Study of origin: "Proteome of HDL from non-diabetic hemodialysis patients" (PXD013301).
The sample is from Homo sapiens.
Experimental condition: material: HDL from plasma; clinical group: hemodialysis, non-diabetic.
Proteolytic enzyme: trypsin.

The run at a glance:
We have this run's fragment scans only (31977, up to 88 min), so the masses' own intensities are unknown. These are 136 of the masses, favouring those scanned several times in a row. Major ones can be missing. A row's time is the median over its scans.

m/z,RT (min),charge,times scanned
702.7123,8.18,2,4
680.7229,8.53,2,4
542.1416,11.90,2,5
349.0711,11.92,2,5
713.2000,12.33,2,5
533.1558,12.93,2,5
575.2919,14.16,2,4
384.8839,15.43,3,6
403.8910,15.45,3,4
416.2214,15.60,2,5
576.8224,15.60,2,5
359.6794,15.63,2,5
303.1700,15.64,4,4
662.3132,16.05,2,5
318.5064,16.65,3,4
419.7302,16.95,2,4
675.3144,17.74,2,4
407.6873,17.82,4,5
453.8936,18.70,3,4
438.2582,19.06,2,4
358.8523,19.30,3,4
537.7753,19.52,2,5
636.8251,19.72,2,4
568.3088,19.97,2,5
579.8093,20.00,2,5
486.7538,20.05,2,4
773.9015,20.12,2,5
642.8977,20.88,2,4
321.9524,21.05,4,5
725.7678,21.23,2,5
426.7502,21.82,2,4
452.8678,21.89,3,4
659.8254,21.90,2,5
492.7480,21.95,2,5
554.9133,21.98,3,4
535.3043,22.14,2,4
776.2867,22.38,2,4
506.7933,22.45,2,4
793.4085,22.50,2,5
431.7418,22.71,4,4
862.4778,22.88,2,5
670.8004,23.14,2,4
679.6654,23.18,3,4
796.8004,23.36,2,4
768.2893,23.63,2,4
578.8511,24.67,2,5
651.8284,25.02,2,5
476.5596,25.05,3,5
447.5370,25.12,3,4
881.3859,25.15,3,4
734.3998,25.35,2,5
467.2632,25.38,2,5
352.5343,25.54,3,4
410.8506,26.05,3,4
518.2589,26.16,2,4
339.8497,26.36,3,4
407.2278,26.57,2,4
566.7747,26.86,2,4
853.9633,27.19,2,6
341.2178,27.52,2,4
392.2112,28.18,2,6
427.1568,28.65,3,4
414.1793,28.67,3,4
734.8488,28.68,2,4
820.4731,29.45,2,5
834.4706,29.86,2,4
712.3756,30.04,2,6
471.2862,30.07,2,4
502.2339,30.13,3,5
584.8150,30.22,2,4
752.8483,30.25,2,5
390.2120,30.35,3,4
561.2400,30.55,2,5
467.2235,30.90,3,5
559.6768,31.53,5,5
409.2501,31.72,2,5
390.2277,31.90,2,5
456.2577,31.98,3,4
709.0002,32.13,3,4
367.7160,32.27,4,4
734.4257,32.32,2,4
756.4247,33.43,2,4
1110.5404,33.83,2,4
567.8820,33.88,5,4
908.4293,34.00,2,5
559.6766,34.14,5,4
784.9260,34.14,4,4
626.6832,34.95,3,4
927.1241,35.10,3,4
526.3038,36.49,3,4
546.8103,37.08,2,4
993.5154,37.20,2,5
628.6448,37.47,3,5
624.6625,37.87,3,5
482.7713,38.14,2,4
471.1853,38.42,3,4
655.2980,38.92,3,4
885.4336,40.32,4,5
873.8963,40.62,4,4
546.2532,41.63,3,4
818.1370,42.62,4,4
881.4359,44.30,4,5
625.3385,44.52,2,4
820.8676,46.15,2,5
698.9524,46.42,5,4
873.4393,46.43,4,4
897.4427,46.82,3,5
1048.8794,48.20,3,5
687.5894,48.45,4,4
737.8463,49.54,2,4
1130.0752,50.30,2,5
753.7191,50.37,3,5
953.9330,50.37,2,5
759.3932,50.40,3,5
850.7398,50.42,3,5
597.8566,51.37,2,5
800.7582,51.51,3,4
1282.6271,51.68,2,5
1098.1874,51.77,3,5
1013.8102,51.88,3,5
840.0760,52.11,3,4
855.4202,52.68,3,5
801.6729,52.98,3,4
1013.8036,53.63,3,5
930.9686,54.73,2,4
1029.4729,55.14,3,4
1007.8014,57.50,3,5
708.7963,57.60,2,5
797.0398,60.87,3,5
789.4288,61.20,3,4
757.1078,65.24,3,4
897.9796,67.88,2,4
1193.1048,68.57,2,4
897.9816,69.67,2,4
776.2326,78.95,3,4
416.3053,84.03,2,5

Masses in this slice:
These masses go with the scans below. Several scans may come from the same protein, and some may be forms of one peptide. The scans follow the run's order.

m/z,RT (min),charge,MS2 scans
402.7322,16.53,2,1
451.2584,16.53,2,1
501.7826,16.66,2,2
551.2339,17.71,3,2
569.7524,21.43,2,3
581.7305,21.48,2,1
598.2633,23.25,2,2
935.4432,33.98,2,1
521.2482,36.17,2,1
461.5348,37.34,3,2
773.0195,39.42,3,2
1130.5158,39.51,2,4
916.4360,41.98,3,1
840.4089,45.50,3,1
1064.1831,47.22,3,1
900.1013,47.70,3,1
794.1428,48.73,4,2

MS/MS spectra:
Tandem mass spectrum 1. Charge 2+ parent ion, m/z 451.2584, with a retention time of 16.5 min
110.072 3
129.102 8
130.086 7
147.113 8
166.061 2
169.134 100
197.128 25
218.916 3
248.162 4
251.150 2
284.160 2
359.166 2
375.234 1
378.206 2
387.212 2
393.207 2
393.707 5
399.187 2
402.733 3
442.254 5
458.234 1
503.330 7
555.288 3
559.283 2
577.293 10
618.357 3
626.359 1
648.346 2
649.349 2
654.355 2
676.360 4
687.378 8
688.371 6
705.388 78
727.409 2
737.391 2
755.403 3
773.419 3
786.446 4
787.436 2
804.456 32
Best candidate: PVSDRVTK
Assignment confidence: 0.99
Source protein: Albumin (ALB, P02768)
Marked peaks: 129.102 = y(1)-H2O | 130.086 = y(1)-NH3 | 147.113 = y(1) | 169.134 = a(2) | 197.128 = b(2) | 248.162 = y(2) | 284.160 = b(3) | 359.166 = internal-SDR | 378.206 = b(7)²⁺ | 399.187 = b(4) | 402.733 = y(7)²⁺ | 442.254 = precursor-H2O²⁺ | 458.234 = internal-VSDR | 503.330 = y(4) | 555.288 = b(5) | 618.357 = y(5) | 626.359 = a(6) | 654.355 = b(6) | 687.378 = y(6)-H2O | 705.388 = y(6) | 727.409 = a(7) | 737.391 = b(7)-H2O | 755.403 = b(7) | 786.446 = y(7)-H2O | 787.436 = y(7)-NH3 | 804.456 = y(7)

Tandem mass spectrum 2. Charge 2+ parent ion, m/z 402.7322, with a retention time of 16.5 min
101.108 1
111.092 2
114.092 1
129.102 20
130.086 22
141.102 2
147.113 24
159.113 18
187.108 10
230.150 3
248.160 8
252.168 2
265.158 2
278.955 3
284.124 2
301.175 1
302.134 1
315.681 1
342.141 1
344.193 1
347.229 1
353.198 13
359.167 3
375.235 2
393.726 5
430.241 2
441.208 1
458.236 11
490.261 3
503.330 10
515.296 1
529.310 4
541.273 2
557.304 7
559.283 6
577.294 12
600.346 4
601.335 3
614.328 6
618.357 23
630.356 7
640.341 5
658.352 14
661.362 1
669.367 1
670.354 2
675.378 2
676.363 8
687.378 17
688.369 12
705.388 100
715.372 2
Against scan 1, this peptide measures about 97.05 Da lighter. The peaks in common include scan 1's y(1), y(2), y(4), y(5) and y(6). Shifted by that mass: scan 1's b(3) to 187.108 (b(2) here), b(4) to 302.134 (b(3) here), b(5) to 458.236 (b(4) here), b(6) to 557.304 (b(5) here), b(7) to 658.352 (b(6) here).
Best candidate: VSDRVTK
Assignment confidence: 0.99
Source protein: Albumin (ALB, P02768)
Marked peaks: 101.108 = Imm-K | 129.102 = y(1)-H2O | 130.086 = y(1)-NH3 | 147.113 = y(1) | 159.113 = a(2) | 187.108 = b(2) | 230.150 = y(2)-H2O | 248.160 = y(2) | 252.168 = y(4)²⁺ | 284.124 = b(3)-H2O | 302.134 = b(3) | 344.193 = y(6)-H2O²⁺ | 347.229 = y(3) | 353.198 = y(6)²⁺ | 359.167 = internal-SDR | 393.726 = precursor-H2O²⁺ | 430.241 = a(4) | 441.208 = b(4)-NH3 | 458.236 = b(4) | 503.330 = y(4) | 529.310 = a(5) | 557.304 = b(5) | 600.346 = y(5)-H2O | 601.335 = y(5)-NH3 | 618.357 = y(5) | 630.356 = a(6) | 640.341 = b(6)-H2O | 658.352 = b(6) | 687.378 = y(6)-H2O | 705.388 = y(6)

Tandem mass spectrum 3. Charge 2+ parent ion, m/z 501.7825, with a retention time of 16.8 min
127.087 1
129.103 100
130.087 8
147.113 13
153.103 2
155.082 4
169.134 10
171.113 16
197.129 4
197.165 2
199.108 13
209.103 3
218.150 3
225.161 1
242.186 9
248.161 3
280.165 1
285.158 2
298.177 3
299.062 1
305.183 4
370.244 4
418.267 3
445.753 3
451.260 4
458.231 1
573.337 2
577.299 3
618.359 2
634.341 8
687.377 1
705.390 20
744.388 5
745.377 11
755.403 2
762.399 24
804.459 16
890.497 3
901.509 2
Against scan 1, this peptide measures about 101.05 Da heavier. The peaks in common include that scan's y(1), y(2), y(5), y(6) and y(7). Moved by the same mass: scan 1's b(2) to 298.177 (b(3) here), b(6) to 755.403 (b(7) here).
Best candidate: TPVSDRVTK
Assignment confidence: 0.99
Source protein: Albumin (ALB, P02768)
Marked peaks: 129.103 = y(1)-H2O | 130.087 = y(1)-NH3 | 147.113 = y(1) | 171.113 = a(2) | 199.108 = b(2) | 248.161 = y(2) | 280.165 = b(3)-H2O | 298.177 = b(3) | 451.260 = y(8)²⁺ | 618.359 = y(5) | 687.377 = y(6)-H2O | 705.390 = y(6) | 755.403 = b(7) | 804.459 = y(7) | 901.509 = y(8)
Probable co-eluting peptide: IKQSELSAK (2+), giving 218.150 = y(2) | 242.186 = b(2) | 305.183 = y(3) | 370.244 = b(3) | 418.267 = y(4) | 634.341 = y(6) | 762.399 = y(7) | 890.497 = y(8)

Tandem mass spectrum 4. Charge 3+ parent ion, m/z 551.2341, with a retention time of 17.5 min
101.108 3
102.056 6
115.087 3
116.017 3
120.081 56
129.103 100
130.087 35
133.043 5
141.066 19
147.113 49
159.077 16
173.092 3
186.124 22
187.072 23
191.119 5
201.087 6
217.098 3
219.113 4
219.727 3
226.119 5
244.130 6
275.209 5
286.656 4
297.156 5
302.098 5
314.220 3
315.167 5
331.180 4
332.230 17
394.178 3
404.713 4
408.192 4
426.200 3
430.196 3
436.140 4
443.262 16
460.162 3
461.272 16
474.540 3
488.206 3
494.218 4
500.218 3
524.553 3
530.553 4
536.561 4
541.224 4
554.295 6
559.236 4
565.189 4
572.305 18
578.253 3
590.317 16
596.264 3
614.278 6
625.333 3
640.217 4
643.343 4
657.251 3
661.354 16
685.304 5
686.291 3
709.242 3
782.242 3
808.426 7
Best candidate: no reliable match

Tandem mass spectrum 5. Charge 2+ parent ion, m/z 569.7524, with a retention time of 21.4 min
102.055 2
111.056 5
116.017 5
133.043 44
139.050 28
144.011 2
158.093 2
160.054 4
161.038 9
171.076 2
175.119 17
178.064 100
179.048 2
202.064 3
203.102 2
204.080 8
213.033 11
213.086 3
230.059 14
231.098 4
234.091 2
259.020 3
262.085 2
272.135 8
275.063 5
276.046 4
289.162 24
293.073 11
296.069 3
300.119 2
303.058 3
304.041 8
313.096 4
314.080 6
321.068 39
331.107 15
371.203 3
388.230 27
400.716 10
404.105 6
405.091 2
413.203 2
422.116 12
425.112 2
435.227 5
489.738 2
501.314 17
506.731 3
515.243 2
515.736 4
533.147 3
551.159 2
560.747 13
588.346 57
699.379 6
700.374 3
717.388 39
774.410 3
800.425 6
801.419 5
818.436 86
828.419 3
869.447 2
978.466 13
Best candidate: C[Carbamidomethyl]C[Carbamidomethyl]TESLVNR
Assignment confidence: 0.99
Source protein: Albumin (ALB, P02768)
Marked peaks: 102.055 = Imm-E | 133.043 = a(1) | 158.093 = y(1)-NH3 | 175.119 = y(1) | 203.102 = internal-TE-CO | 213.086 = internal-TE-H2O | 231.098 = internal-TE | 234.091 = internal-C[Carbamidomethyl]T-CO | 262.085 = internal-C[Carbamidomethyl]T | 272.135 = y(2)-NH3 | 289.162 = y(2) | 293.073 = a(2) | 303.058 = b(2)-H2O | 321.068 = b(2) | 371.203 = y(3)-NH3 | 388.230 = y(3) | 400.716 = y(7)-H2O²⁺ | 404.105 = b(3)-H2O | 422.116 = b(3) | 489.738 = y(8)²⁺ | 501.314 = y(4) | 533.147 = b(4)-H2O | 551.159 = b(4) | 560.747 = precursor-H2O²⁺ | 588.346 = y(5) | 699.379 = y(6)-H2O | 717.388 = y(6) | 800.425 = y(7)-H2O | 818.436 = y(7) | 978.466 = y(8)

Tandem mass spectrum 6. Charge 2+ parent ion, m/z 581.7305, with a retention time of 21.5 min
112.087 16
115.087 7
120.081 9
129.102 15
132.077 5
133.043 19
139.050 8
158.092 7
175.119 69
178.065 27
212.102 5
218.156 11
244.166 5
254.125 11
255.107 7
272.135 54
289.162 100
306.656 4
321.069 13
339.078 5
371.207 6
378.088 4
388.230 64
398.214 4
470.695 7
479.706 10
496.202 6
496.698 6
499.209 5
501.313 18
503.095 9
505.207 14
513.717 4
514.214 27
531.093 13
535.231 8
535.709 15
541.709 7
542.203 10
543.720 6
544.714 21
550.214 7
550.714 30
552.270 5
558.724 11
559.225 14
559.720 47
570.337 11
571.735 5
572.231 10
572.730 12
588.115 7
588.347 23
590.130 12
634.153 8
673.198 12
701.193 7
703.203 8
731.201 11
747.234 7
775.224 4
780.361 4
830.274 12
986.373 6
Against scan 5, the neutral mass is about 23.96 Da heavier. Shared peaks include that scan's b(2), y(1), y(2), y(3), y(4) and y(5).
Best candidate: C[Carbamidomethyl]C[Carbamidomethyl]TESLVNR with an aluminium ion in place of three protons (+23.958 Da) (unlocalised)
Assignment confidence: 0.90
Source protein: Albumin (ALB, P02768)
Marked peaks: 112.087 = Imm-R-NH3 | 133.043 = a(1) | 158.092 = y(1)-NH3 | 175.119 = y(1) | 272.135 = y(2)-NH3 | 289.162 = y(2) | 321.069 = b(2) | 371.207 = y(3)-NH3 | 388.230 = y(3) | 501.313 = y(4) | 570.337 = y(5)-H2O | 572.730 = precursor-H2O²⁺ | 588.347 = y(5)

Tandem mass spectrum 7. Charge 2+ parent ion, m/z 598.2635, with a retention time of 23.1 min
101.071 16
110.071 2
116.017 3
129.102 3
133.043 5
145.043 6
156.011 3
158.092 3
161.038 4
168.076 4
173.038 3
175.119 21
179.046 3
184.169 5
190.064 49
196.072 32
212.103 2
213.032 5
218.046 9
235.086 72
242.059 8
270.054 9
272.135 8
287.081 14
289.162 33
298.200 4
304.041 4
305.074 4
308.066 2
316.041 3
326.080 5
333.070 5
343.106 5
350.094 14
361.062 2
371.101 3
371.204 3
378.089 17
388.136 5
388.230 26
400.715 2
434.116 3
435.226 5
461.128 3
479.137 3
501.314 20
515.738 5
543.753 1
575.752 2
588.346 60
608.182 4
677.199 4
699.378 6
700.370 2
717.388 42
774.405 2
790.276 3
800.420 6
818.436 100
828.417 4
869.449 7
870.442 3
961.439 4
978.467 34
Relative to scan 5, the neutral mass is about 57.02 Da heavier. The peaks in common include that scan's y(1), y(2), y(3), y(4), y(5), y(6), y(7) and y(8). Moved by the same mass: that scan's b(2) to 378.089, b(3) to 479.137, b(4) to 608.182.
Best candidate: [Carbamidomethyl]-C[Carbamidomethyl]C[Carbamidomethyl]TESLVNR
Assignment confidence: 0.90
Source protein: Albumin (ALB, P02768)
Marked peaks: 133.043 = Imm-C(cam) | 158.092 = y(1)-NH3 | 175.119 = y(1) | 190.064 = a(1) | 272.135 = y(2)-NH3 | 289.162 = y(2) | 350.094 = a(2) | 371.204 = y(3)-NH3 | 378.089 = b(2) | 388.230 = y(3) | 400.715 = y(7)-H2O²⁺ | 461.128 = b(3)-H2O | 479.137 = b(3) | 501.314 = y(4) | 588.346 = y(5) | 608.182 = b(4) | 677.199 = b(5)-H2O | 699.378 = y(6)-H2O | 717.388 = y(6) | 800.420 = y(7)-H2O | 818.436 = y(7) | 961.439 = y(8)-NH3 | 978.467 = y(8)

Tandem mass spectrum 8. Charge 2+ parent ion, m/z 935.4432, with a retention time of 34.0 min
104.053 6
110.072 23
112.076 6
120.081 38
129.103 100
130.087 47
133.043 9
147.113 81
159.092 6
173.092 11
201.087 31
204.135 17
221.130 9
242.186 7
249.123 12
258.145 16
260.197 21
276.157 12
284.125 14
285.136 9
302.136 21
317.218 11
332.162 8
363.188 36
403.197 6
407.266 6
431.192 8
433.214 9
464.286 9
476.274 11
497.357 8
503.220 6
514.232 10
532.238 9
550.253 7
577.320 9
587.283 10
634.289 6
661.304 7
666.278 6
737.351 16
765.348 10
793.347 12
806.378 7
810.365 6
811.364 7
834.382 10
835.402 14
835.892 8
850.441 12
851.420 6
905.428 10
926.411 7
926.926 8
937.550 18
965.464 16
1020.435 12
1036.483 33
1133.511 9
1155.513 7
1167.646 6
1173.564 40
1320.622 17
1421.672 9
Best candidate: AETFTFHADIC[Carbamidomethyl]TLSEK
Assignment confidence: 0.90
Source protein: Albumin (ALB, P02768)
Marked peaks: 110.072 = Imm-H | 120.081 = Imm-F | 129.103 = y(1)-H2O | 130.087 = y(1)-NH3 | 133.043 = Imm-C(cam) | 147.113 = y(1) | 173.092 = a(2) | 201.087 = b(2) | 221.130 = internal-TF-CO | 249.123 = internal-TF | 258.145 = y(2)-H2O | 276.157 = y(2) | 284.125 = b(3)-H2O | 285.136 = internal-FH | 302.136 = b(3) | 363.188 = y(3) | 431.192 = b(4)-H2O | 476.274 = y(4) | 532.238 = b(5)-H2O | 550.253 = b(5) | 577.320 = y(5) | 587.283 = y(10)²⁺ | 737.351 = y(6) | 834.382 = b(7) | 835.402 = y(14)²⁺ | 850.441 = y(7) | 905.428 = b(8) | 926.926 = precursor-NH3²⁺ | 965.464 = y(8) | 1020.435 = b(9) | 1173.564 = y(10) | 1320.622 = y(11) | 1421.672 = y(12)

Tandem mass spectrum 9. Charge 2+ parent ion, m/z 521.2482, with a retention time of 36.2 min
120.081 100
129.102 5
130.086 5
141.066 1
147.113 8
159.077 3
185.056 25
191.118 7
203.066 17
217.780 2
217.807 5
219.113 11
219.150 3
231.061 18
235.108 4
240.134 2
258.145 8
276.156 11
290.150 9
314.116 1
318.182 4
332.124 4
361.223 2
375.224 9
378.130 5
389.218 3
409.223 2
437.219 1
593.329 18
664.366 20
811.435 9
Best candidate: DDFAAFVEK
Assignment confidence: 0.99
Source protein: Albumin (ALB, P02768)
Marked peaks: 120.081 = Imm-F | 129.102 = y(1)-H2O | 130.086 = y(1)-NH3 | 147.113 = y(1) | 191.118 = internal-FA-CO | 203.066 = a(2) | 219.113 = internal-FA | 231.061 = b(2) | 258.145 = y(2)-H2O | 276.156 = y(2) | 290.150 = internal-FAA | 318.182 = internal-AFV | 375.224 = y(3) | 378.130 = b(3) | 389.218 = internal-AAFV | 437.219 = internal-FAAF | 593.329 = y(5) | 664.366 = y(6) | 811.435 = y(7)

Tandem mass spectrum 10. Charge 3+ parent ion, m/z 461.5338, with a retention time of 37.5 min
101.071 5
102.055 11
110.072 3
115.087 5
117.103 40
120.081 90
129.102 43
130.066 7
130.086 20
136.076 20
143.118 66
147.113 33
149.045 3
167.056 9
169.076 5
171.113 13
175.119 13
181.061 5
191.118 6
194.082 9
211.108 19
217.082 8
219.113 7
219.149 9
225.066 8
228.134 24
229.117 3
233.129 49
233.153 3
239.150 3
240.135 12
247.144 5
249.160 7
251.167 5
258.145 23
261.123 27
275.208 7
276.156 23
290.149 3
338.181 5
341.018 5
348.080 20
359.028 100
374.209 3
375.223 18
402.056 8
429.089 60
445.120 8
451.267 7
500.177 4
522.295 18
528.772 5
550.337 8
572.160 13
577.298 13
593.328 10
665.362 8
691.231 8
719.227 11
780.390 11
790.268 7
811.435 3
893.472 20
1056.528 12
Compared with scan 9, the neutral mass is about 341.10 Da heavier. Shared peaks include scan 9's y(1), y(2), y(3), y(5) and y(7). Moved by the same mass: that scan's b(2) to 572.160 (b(5) here), b(3) to 719.227 (b(6) here).
Best candidate: AVM[Oxidation]DDFAAFVEK and an aluminium ion in place of three protons (+23.958 Da), position not fixed by the fragments
Assignment confidence: 0.90
Source protein: Albumin (ALB, P02768)
Marked peaks: 102.055 = Imm-E | 120.081 = Imm-F | 129.102 = y(1)-H2O | 130.066 = y(2)-NH3²⁺ | 130.086 = y(1)-NH3 | 143.118 = a(2) | 147.113 = y(1) | 171.113 = b(2) | 258.145 = y(2)-H2O | 276.156 = y(2) | 290.149 = a(3) | 375.223 = y(3) | 402.056 = internal-M[Oxidation]D[Cation:Al]D | 522.295 = y(4) | 572.160 = b(5) | 593.328 = y(5) | 691.231 = a(6) | 719.227 = b(6) | 790.268 = b(7) | 811.435 = y(7)

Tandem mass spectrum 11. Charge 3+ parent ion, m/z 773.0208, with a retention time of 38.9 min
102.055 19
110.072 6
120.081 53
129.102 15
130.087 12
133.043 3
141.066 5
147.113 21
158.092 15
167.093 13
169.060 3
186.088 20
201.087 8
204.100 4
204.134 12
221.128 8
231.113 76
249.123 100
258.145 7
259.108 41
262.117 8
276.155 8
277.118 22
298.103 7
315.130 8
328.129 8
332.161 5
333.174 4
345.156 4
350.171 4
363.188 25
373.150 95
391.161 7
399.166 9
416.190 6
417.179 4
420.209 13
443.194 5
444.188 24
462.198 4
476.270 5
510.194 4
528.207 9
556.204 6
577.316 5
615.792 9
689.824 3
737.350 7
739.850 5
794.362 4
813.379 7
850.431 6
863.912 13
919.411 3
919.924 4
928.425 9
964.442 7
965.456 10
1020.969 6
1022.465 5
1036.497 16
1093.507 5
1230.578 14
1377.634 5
Best candidate: unknown

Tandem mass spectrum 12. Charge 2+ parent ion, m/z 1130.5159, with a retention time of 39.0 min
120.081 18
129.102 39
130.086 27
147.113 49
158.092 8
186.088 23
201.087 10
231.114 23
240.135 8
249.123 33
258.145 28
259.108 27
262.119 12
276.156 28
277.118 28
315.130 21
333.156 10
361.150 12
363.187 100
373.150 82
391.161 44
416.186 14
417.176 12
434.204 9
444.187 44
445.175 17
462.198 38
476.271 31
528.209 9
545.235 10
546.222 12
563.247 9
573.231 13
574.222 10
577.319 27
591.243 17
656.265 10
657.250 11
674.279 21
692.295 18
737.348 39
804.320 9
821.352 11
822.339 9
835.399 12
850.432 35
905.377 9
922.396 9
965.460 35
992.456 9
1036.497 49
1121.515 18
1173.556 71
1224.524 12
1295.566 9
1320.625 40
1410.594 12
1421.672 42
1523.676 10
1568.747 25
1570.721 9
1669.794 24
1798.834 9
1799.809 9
Compared with scan 8, this peptide measures about 390.15 Da heavier. Recurring here: scan 8's y(5), y(6), y(7), y(8), y(10), y(11), y(12) and y(14)²⁺. Moved by the same mass: that scan's b(2) to 591.243 (b(5) here), b(3) to 692.295 (b(6) here), b(7) to 1224.524 (b(10) here), b(8) to 1295.566 (b(11) here), b(9) to 1410.594 (b(12) here).
Best candidate: EFNAETFTFHADIC[Carbamidomethyl]TLSEK
Assignment confidence: 0.99
Source protein: Albumin (ALB, P02768)
Marked peaks: 120.081 = Imm-F | 129.102 = y(1)-H2O | 130.086 = y(1)-NH3 | 147.113 = y(1) | 158.092 = internal-NA-CO | 186.088 = internal-NA | 201.087 = internal-AE | 249.123 = a(2) | 258.145 = y(2)-H2O | 259.108 = b(2)-H2O | 262.119 = internal-FN | 276.156 = y(2) | 277.118 = b(2) | 315.130 = internal-NAE | 333.156 = internal-FNA | 363.187 = y(3) | 373.150 = b(3)-H2O | 391.161 = b(3) | 434.204 = a(4) | 444.187 = b(4)-H2O | 445.175 = b(4)-NH3 | 462.198 = b(4) | 476.271 = y(4) | 563.247 = a(5) | 573.231 = b(5)-H2O | 577.319 = y(5) | 591.243 = b(5) | 674.279 = b(6)-H2O | 692.295 = b(6) | 737.348 = y(6) | 821.352 = b(7)-H2O | 835.399 = y(14)²⁺ | 850.432 = y(7) | 922.396 = b(8)-H2O | 965.460 = y(8) | 992.456 = y(17)²⁺ | 1036.497 = y(9) | 1121.515 = precursor-H2O²⁺ | 1173.556 = y(10) | 1224.524 = b(10) | 1295.566 = b(11) | 1320.625 = y(11) | 1410.594 = b(12) | 1421.672 = y(12) | 1523.676 = b(13) | 1568.747 = y(13) | 1669.794 = y(14) | 1798.834 = y(15)

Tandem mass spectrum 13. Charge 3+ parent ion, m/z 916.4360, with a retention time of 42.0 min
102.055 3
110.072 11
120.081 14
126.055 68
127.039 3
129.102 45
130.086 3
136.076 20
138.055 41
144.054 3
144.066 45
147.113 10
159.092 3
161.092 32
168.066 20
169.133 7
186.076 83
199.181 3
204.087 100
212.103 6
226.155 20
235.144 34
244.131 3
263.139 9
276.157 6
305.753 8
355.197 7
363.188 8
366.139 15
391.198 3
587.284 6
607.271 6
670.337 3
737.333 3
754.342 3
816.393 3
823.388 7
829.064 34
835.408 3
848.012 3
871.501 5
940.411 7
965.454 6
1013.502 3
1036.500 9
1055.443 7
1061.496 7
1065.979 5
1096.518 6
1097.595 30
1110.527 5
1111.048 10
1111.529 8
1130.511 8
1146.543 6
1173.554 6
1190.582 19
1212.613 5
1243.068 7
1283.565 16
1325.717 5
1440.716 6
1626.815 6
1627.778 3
Compared with scan 12, the neutral mass is about 487.27 Da heavier. The peaks in common include that scan's y(1), y(2), y(3), y(8), y(9), y(10) and y(14)²⁺.
Best candidate: YVPKEFNAETFTFHADIC[Carbamidomethyl]TLSEK
Assignment confidence: 0.90
Source protein: Albumin (ALB, P02768)
Marked peaks: 102.055 = Imm-E | 110.072 = Imm-H | 120.081 = Imm-F | 129.102 = y(1)-H2O | 130.086 = y(1)-NH3 | 136.076 = Imm-Y | 147.113 = y(1) | 235.144 = a(2) | 263.139 = b(2) | 276.157 = y(2) | 363.188 = y(3) | 587.284 = y(10)²⁺ | 829.064 = y(21)³⁺ | 835.408 = y(14)²⁺ | 965.454 = y(8) | 1036.500 = y(9) | 1061.496 = b(9)-NH3 | 1065.979 = y(18)²⁺ | 1130.511 = y(19)²⁺ | 1173.554 = y(10) | 1243.068 = y(21)²⁺

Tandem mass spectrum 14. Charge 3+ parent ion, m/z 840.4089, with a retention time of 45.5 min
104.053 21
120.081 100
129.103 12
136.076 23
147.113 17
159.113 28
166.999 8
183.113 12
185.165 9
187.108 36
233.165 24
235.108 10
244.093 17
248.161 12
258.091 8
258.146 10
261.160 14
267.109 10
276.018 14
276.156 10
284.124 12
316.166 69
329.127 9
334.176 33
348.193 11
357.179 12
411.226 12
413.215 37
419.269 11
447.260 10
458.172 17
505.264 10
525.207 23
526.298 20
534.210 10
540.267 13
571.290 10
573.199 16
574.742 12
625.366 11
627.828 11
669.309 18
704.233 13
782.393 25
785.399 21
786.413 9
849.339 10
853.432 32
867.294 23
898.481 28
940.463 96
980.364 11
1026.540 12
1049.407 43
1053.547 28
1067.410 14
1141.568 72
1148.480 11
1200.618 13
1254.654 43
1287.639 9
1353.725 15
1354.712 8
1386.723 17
Best candidate: MPC[Carbamidomethyl]AEDYLSVVLN[Deamidated]QLC[Carbamidomethyl]VLHEK
Assignment confidence: 0.90
Source protein: Albumin (ALB, P02768)
Marked peaks: 104.053 = Imm-M | 129.103 = y(1)-H2O | 136.076 = Imm-Y | 147.113 = y(1) | 258.146 = y(2)-H2O | 276.156 = y(2) | 329.127 = internal-PC[Carbamidomethyl]A | 357.179 = internal-LN[Deamidated]Q | 413.215 = y(3) | 458.172 = internal-PC[Carbamidomethyl]AE | 505.264 = y(8)-NH3²⁺ | 526.298 = y(4) | 571.290 = y(9)²⁺ | 573.199 = internal-PC[Carbamidomethyl]AED | 625.366 = y(5) | 627.828 = y(10)²⁺ | 704.233 = b(6) | 785.399 = y(6) | 867.294 = b(7) | 898.481 = y(7) | 1026.540 = y(8) | 1049.407 = b(9)-H2O | 1067.410 = b(9) | 1141.568 = y(9) | 1148.480 = b(10)-H2O | 1254.654 = y(10) | 1353.725 = y(11)

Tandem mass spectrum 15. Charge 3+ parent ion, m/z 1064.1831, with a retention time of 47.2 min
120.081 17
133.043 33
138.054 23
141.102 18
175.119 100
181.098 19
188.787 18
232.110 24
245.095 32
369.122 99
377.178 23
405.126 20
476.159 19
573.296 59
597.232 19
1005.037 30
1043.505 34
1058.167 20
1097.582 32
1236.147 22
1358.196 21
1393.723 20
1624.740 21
Best candidate: M[Oxidation]PC[Carbamidomethyl]AEDYLSVVLN[Deamidated]QLC[Carbamidomethyl]VLHEKTPVSDR
Assignment confidence: 0.40
Close rivals: M[Oxidation]PC[Carbamidomethyl]AEDYLSVVLNQLC[Carbamidomethyl]VLHEKTPVSDR at M+1 [0.20]; M[Oxidation]PC[Carbamidomethyl]AEDYLSVVLNQ[Deamidated]LC[Carbamidomethyl]VLHEKTPVSDR [0.10]; MP[Oxidation]C[Carbamidomethyl]AEDYLSVVLN[Deamidated]QLC[Carbamidomethyl]VLHEKTPVSDR [0.05]
Source protein: Albumin (ALB, P02768), if the peptide is right
Marked peaks under the best match: 133.043 = Imm-C(cam) | 175.119 = y(1) | 181.098 = b(2)-CH4SO | 245.095 = b(2) | 377.178 = y(3) | 405.126 = b(3) | 476.159 = b(4) | 573.296 = y(5) | 1005.037 = y(17)²⁺ | 1058.167 = precursor-H2O³⁺ | 1236.147 = y(21)²⁺ | 1358.196 = y(23)²⁺ | 1393.723 = y(24)²⁺

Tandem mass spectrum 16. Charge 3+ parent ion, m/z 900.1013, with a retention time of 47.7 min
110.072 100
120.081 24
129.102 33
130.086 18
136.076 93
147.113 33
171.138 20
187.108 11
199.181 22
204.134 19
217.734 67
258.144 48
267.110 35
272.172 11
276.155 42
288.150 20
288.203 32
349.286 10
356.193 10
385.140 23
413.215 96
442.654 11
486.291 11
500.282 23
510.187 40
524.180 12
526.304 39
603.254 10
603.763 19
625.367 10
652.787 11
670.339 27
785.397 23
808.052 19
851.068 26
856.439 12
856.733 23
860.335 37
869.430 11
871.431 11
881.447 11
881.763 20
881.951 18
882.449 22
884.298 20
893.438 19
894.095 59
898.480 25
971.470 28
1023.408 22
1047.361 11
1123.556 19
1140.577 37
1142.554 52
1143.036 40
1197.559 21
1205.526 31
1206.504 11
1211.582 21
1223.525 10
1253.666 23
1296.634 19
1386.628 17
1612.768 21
Against scan 14, this peptide measures about 179.08 Da heavier. Shared peaks include that scan's y(1), y(2), y(3), y(4), y(5), y(6) and y(7).
Best candidate: RMPC[Carbamidomethyl]AEDYLSVVLNQLC[Carbamidomethyl]VLHEK plus an aluminium ion in place of three protons (+23.958 Da), site not determined
Assignment confidence: 0.90
Source protein: Albumin (ALB, P02768)
Marked peaks: 110.072 = Imm-H | 129.102 = y(1)-H2O | 130.086 = y(1)-NH3 | 136.076 = Imm-Y | 147.113 = y(1) | 187.108 = internal-SV | 258.144 = y(2)-H2O | 267.110 = internal-HE | 276.155 = y(2) | 288.150 = b(2) | 356.193 = internal-LNQ | 385.140 = b(6)²⁺ | 413.215 = y(3) | 442.654 = b(7)²⁺ | 524.180 = b(8)²⁺ | 526.304 = y(4) | 625.367 = y(5) | 785.397 = y(6) | 881.447 = y(7)-NH3 | 884.298 = b(7) | 894.095 = precursor-H2O³⁺ | 898.480 = y(7) | 1047.361 = b(8) | 1123.556 = y(9)-NH3 | 1140.577 = y(9) | 1197.559 = y(20)-NH3²⁺ | 1253.666 = y(10)

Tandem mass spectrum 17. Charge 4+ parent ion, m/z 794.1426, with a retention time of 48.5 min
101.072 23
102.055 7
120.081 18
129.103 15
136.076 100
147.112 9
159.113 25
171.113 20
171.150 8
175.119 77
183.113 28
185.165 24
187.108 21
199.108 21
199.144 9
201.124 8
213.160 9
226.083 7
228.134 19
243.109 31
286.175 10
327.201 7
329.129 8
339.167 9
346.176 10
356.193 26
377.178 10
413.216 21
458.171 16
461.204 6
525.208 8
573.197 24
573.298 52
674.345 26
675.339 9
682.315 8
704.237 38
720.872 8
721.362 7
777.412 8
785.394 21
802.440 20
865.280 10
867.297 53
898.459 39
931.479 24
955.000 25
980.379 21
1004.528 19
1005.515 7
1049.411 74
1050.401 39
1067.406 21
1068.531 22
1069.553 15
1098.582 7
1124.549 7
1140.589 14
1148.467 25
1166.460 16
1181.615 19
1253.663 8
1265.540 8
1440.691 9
Against scan 14, the neutral mass is about 654.34 Da heavier. Shared peaks include scan 14's b(6), b(7) and b(9). Shifted by that mass, divided by the ion's charge: scan 14's y(9)²⁺ to 898.459 (y(15)²⁺ here), y(10)²⁺ to 955.000 (y(16)²⁺ here).
Best candidate: MPC[Carbamidomethyl]AEDYLSVVLNQLC[Carbamidomethyl]VLHEKTPVSDR
Assignment confidence: 0.98
Source protein: Albumin (ALB, P02768)
Marked peaks: 101.072 = Imm-Q | 102.055 = Imm-E | 136.076 = Imm-Y | 159.113 = internal-SV-CO | 171.113 = internal-TP-CO | 171.150 = internal-VV-CO | 175.119 = y(1) | 183.113 = internal-LS-H2O | 185.165 = internal-VL-CO | 187.108 = internal-SV | 199.108 = internal-TP | 199.144 = internal-VV | 201.124 = internal-LS | 213.160 = internal-VL | 228.134 = internal-LN | 243.109 = internal-NQ | 286.175 = internal-SVV | 327.201 = internal-VLN | 329.129 = internal-PC[Carbamidomethyl]A | 356.193 = internal-LNQ | 377.178 = y(3) | 458.171 = internal-PC[Carbamidomethyl]AE | 573.197 = internal-PC[Carbamidomethyl]AED | 573.298 = y(5) | 674.345 = y(6) | 704.237 = b(6) | 720.872 = y(12)²⁺ | 777.412 = y(13)²⁺ | 802.440 = y(7) | 867.297 = b(7) | 898.459 = y(15)²⁺ | 931.479 = y(8) | 955.000 = y(16)²⁺ | 980.379 = b(8) | 1004.528 = y(17)²⁺ | 1049.411 = b(9)-H2O | 1067.406 = b(9) | 1068.531 = y(9) | 1148.467 = b(10)-H2O | 1181.615 = y(10) | 1265.540 = b(11)

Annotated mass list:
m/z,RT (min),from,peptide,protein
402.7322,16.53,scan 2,VSDRVTK,ALB
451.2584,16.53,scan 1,PVSDRVTK,ALB
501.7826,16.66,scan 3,TPVSDRVTK,ALB
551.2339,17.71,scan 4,unassigned,-
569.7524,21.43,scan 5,C[Carbamidomethyl]C[Carbamidomethyl]TESLVNR,ALB
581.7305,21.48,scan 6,"C[Carbamidomethyl]C[Carbamidomethyl]TESLVNR, carrying an aluminium ion in place of three protons (+23.958 Da) at an undetermined site",ALB
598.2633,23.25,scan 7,[Carbamidomethyl]-C[Carbamidomethyl]C[Carbamidomethyl]TESLVNR,ALB
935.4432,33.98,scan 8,AETFTFHADIC[Carbamidomethyl]TLSEK,ALB
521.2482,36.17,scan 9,DDFAAFVEK,ALB
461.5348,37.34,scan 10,"AVM[Oxidation]DDFAAFVEK plus an aluminium ion in place of three protons (+23.958 Da), site not determined",ALB
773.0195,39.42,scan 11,unassigned,-
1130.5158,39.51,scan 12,EFNAETFTFHADIC[Carbamidomethyl]TLSEK,ALB
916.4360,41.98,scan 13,YVPKEFNAETFTFHADIC[Carbamidomethyl]TLSEK,ALB
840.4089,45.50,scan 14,MPC[Carbamidomethyl]AEDYLSVVLN[Deamidated]QLC[Carbamidomethyl]VLHEK,ALB
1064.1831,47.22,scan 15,M[Oxidation]PC[Carbamidomethyl]AEDYLSVVLN[Deamidated]QLC[Carbamidomethyl]VLHEKTPVSDR (only a guess),"ALB, if the peptide is right"
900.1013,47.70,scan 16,"RMPC[Carbamidomethyl]AEDYLSVVLNQLC[Carbamidomethyl]VLHEK plus an aluminium ion in place of three protons (+23.958 Da), site not determined",ALB
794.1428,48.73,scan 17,MPC[Carbamidomethyl]AEDYLSVVLNQLC[Carbamidomethyl]VLHEKTPVSDR,ALB

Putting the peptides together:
- Scans 1, 2, 3, 5, 6, 7, 8, 9, 10, 12, 13, 14, 16 and 17: 12 peptides of Albumin (ALB, P02768). These scans cover residues 469-508, 521-543 and 570-581 of its 609 residues. Scan 15 may belong here too.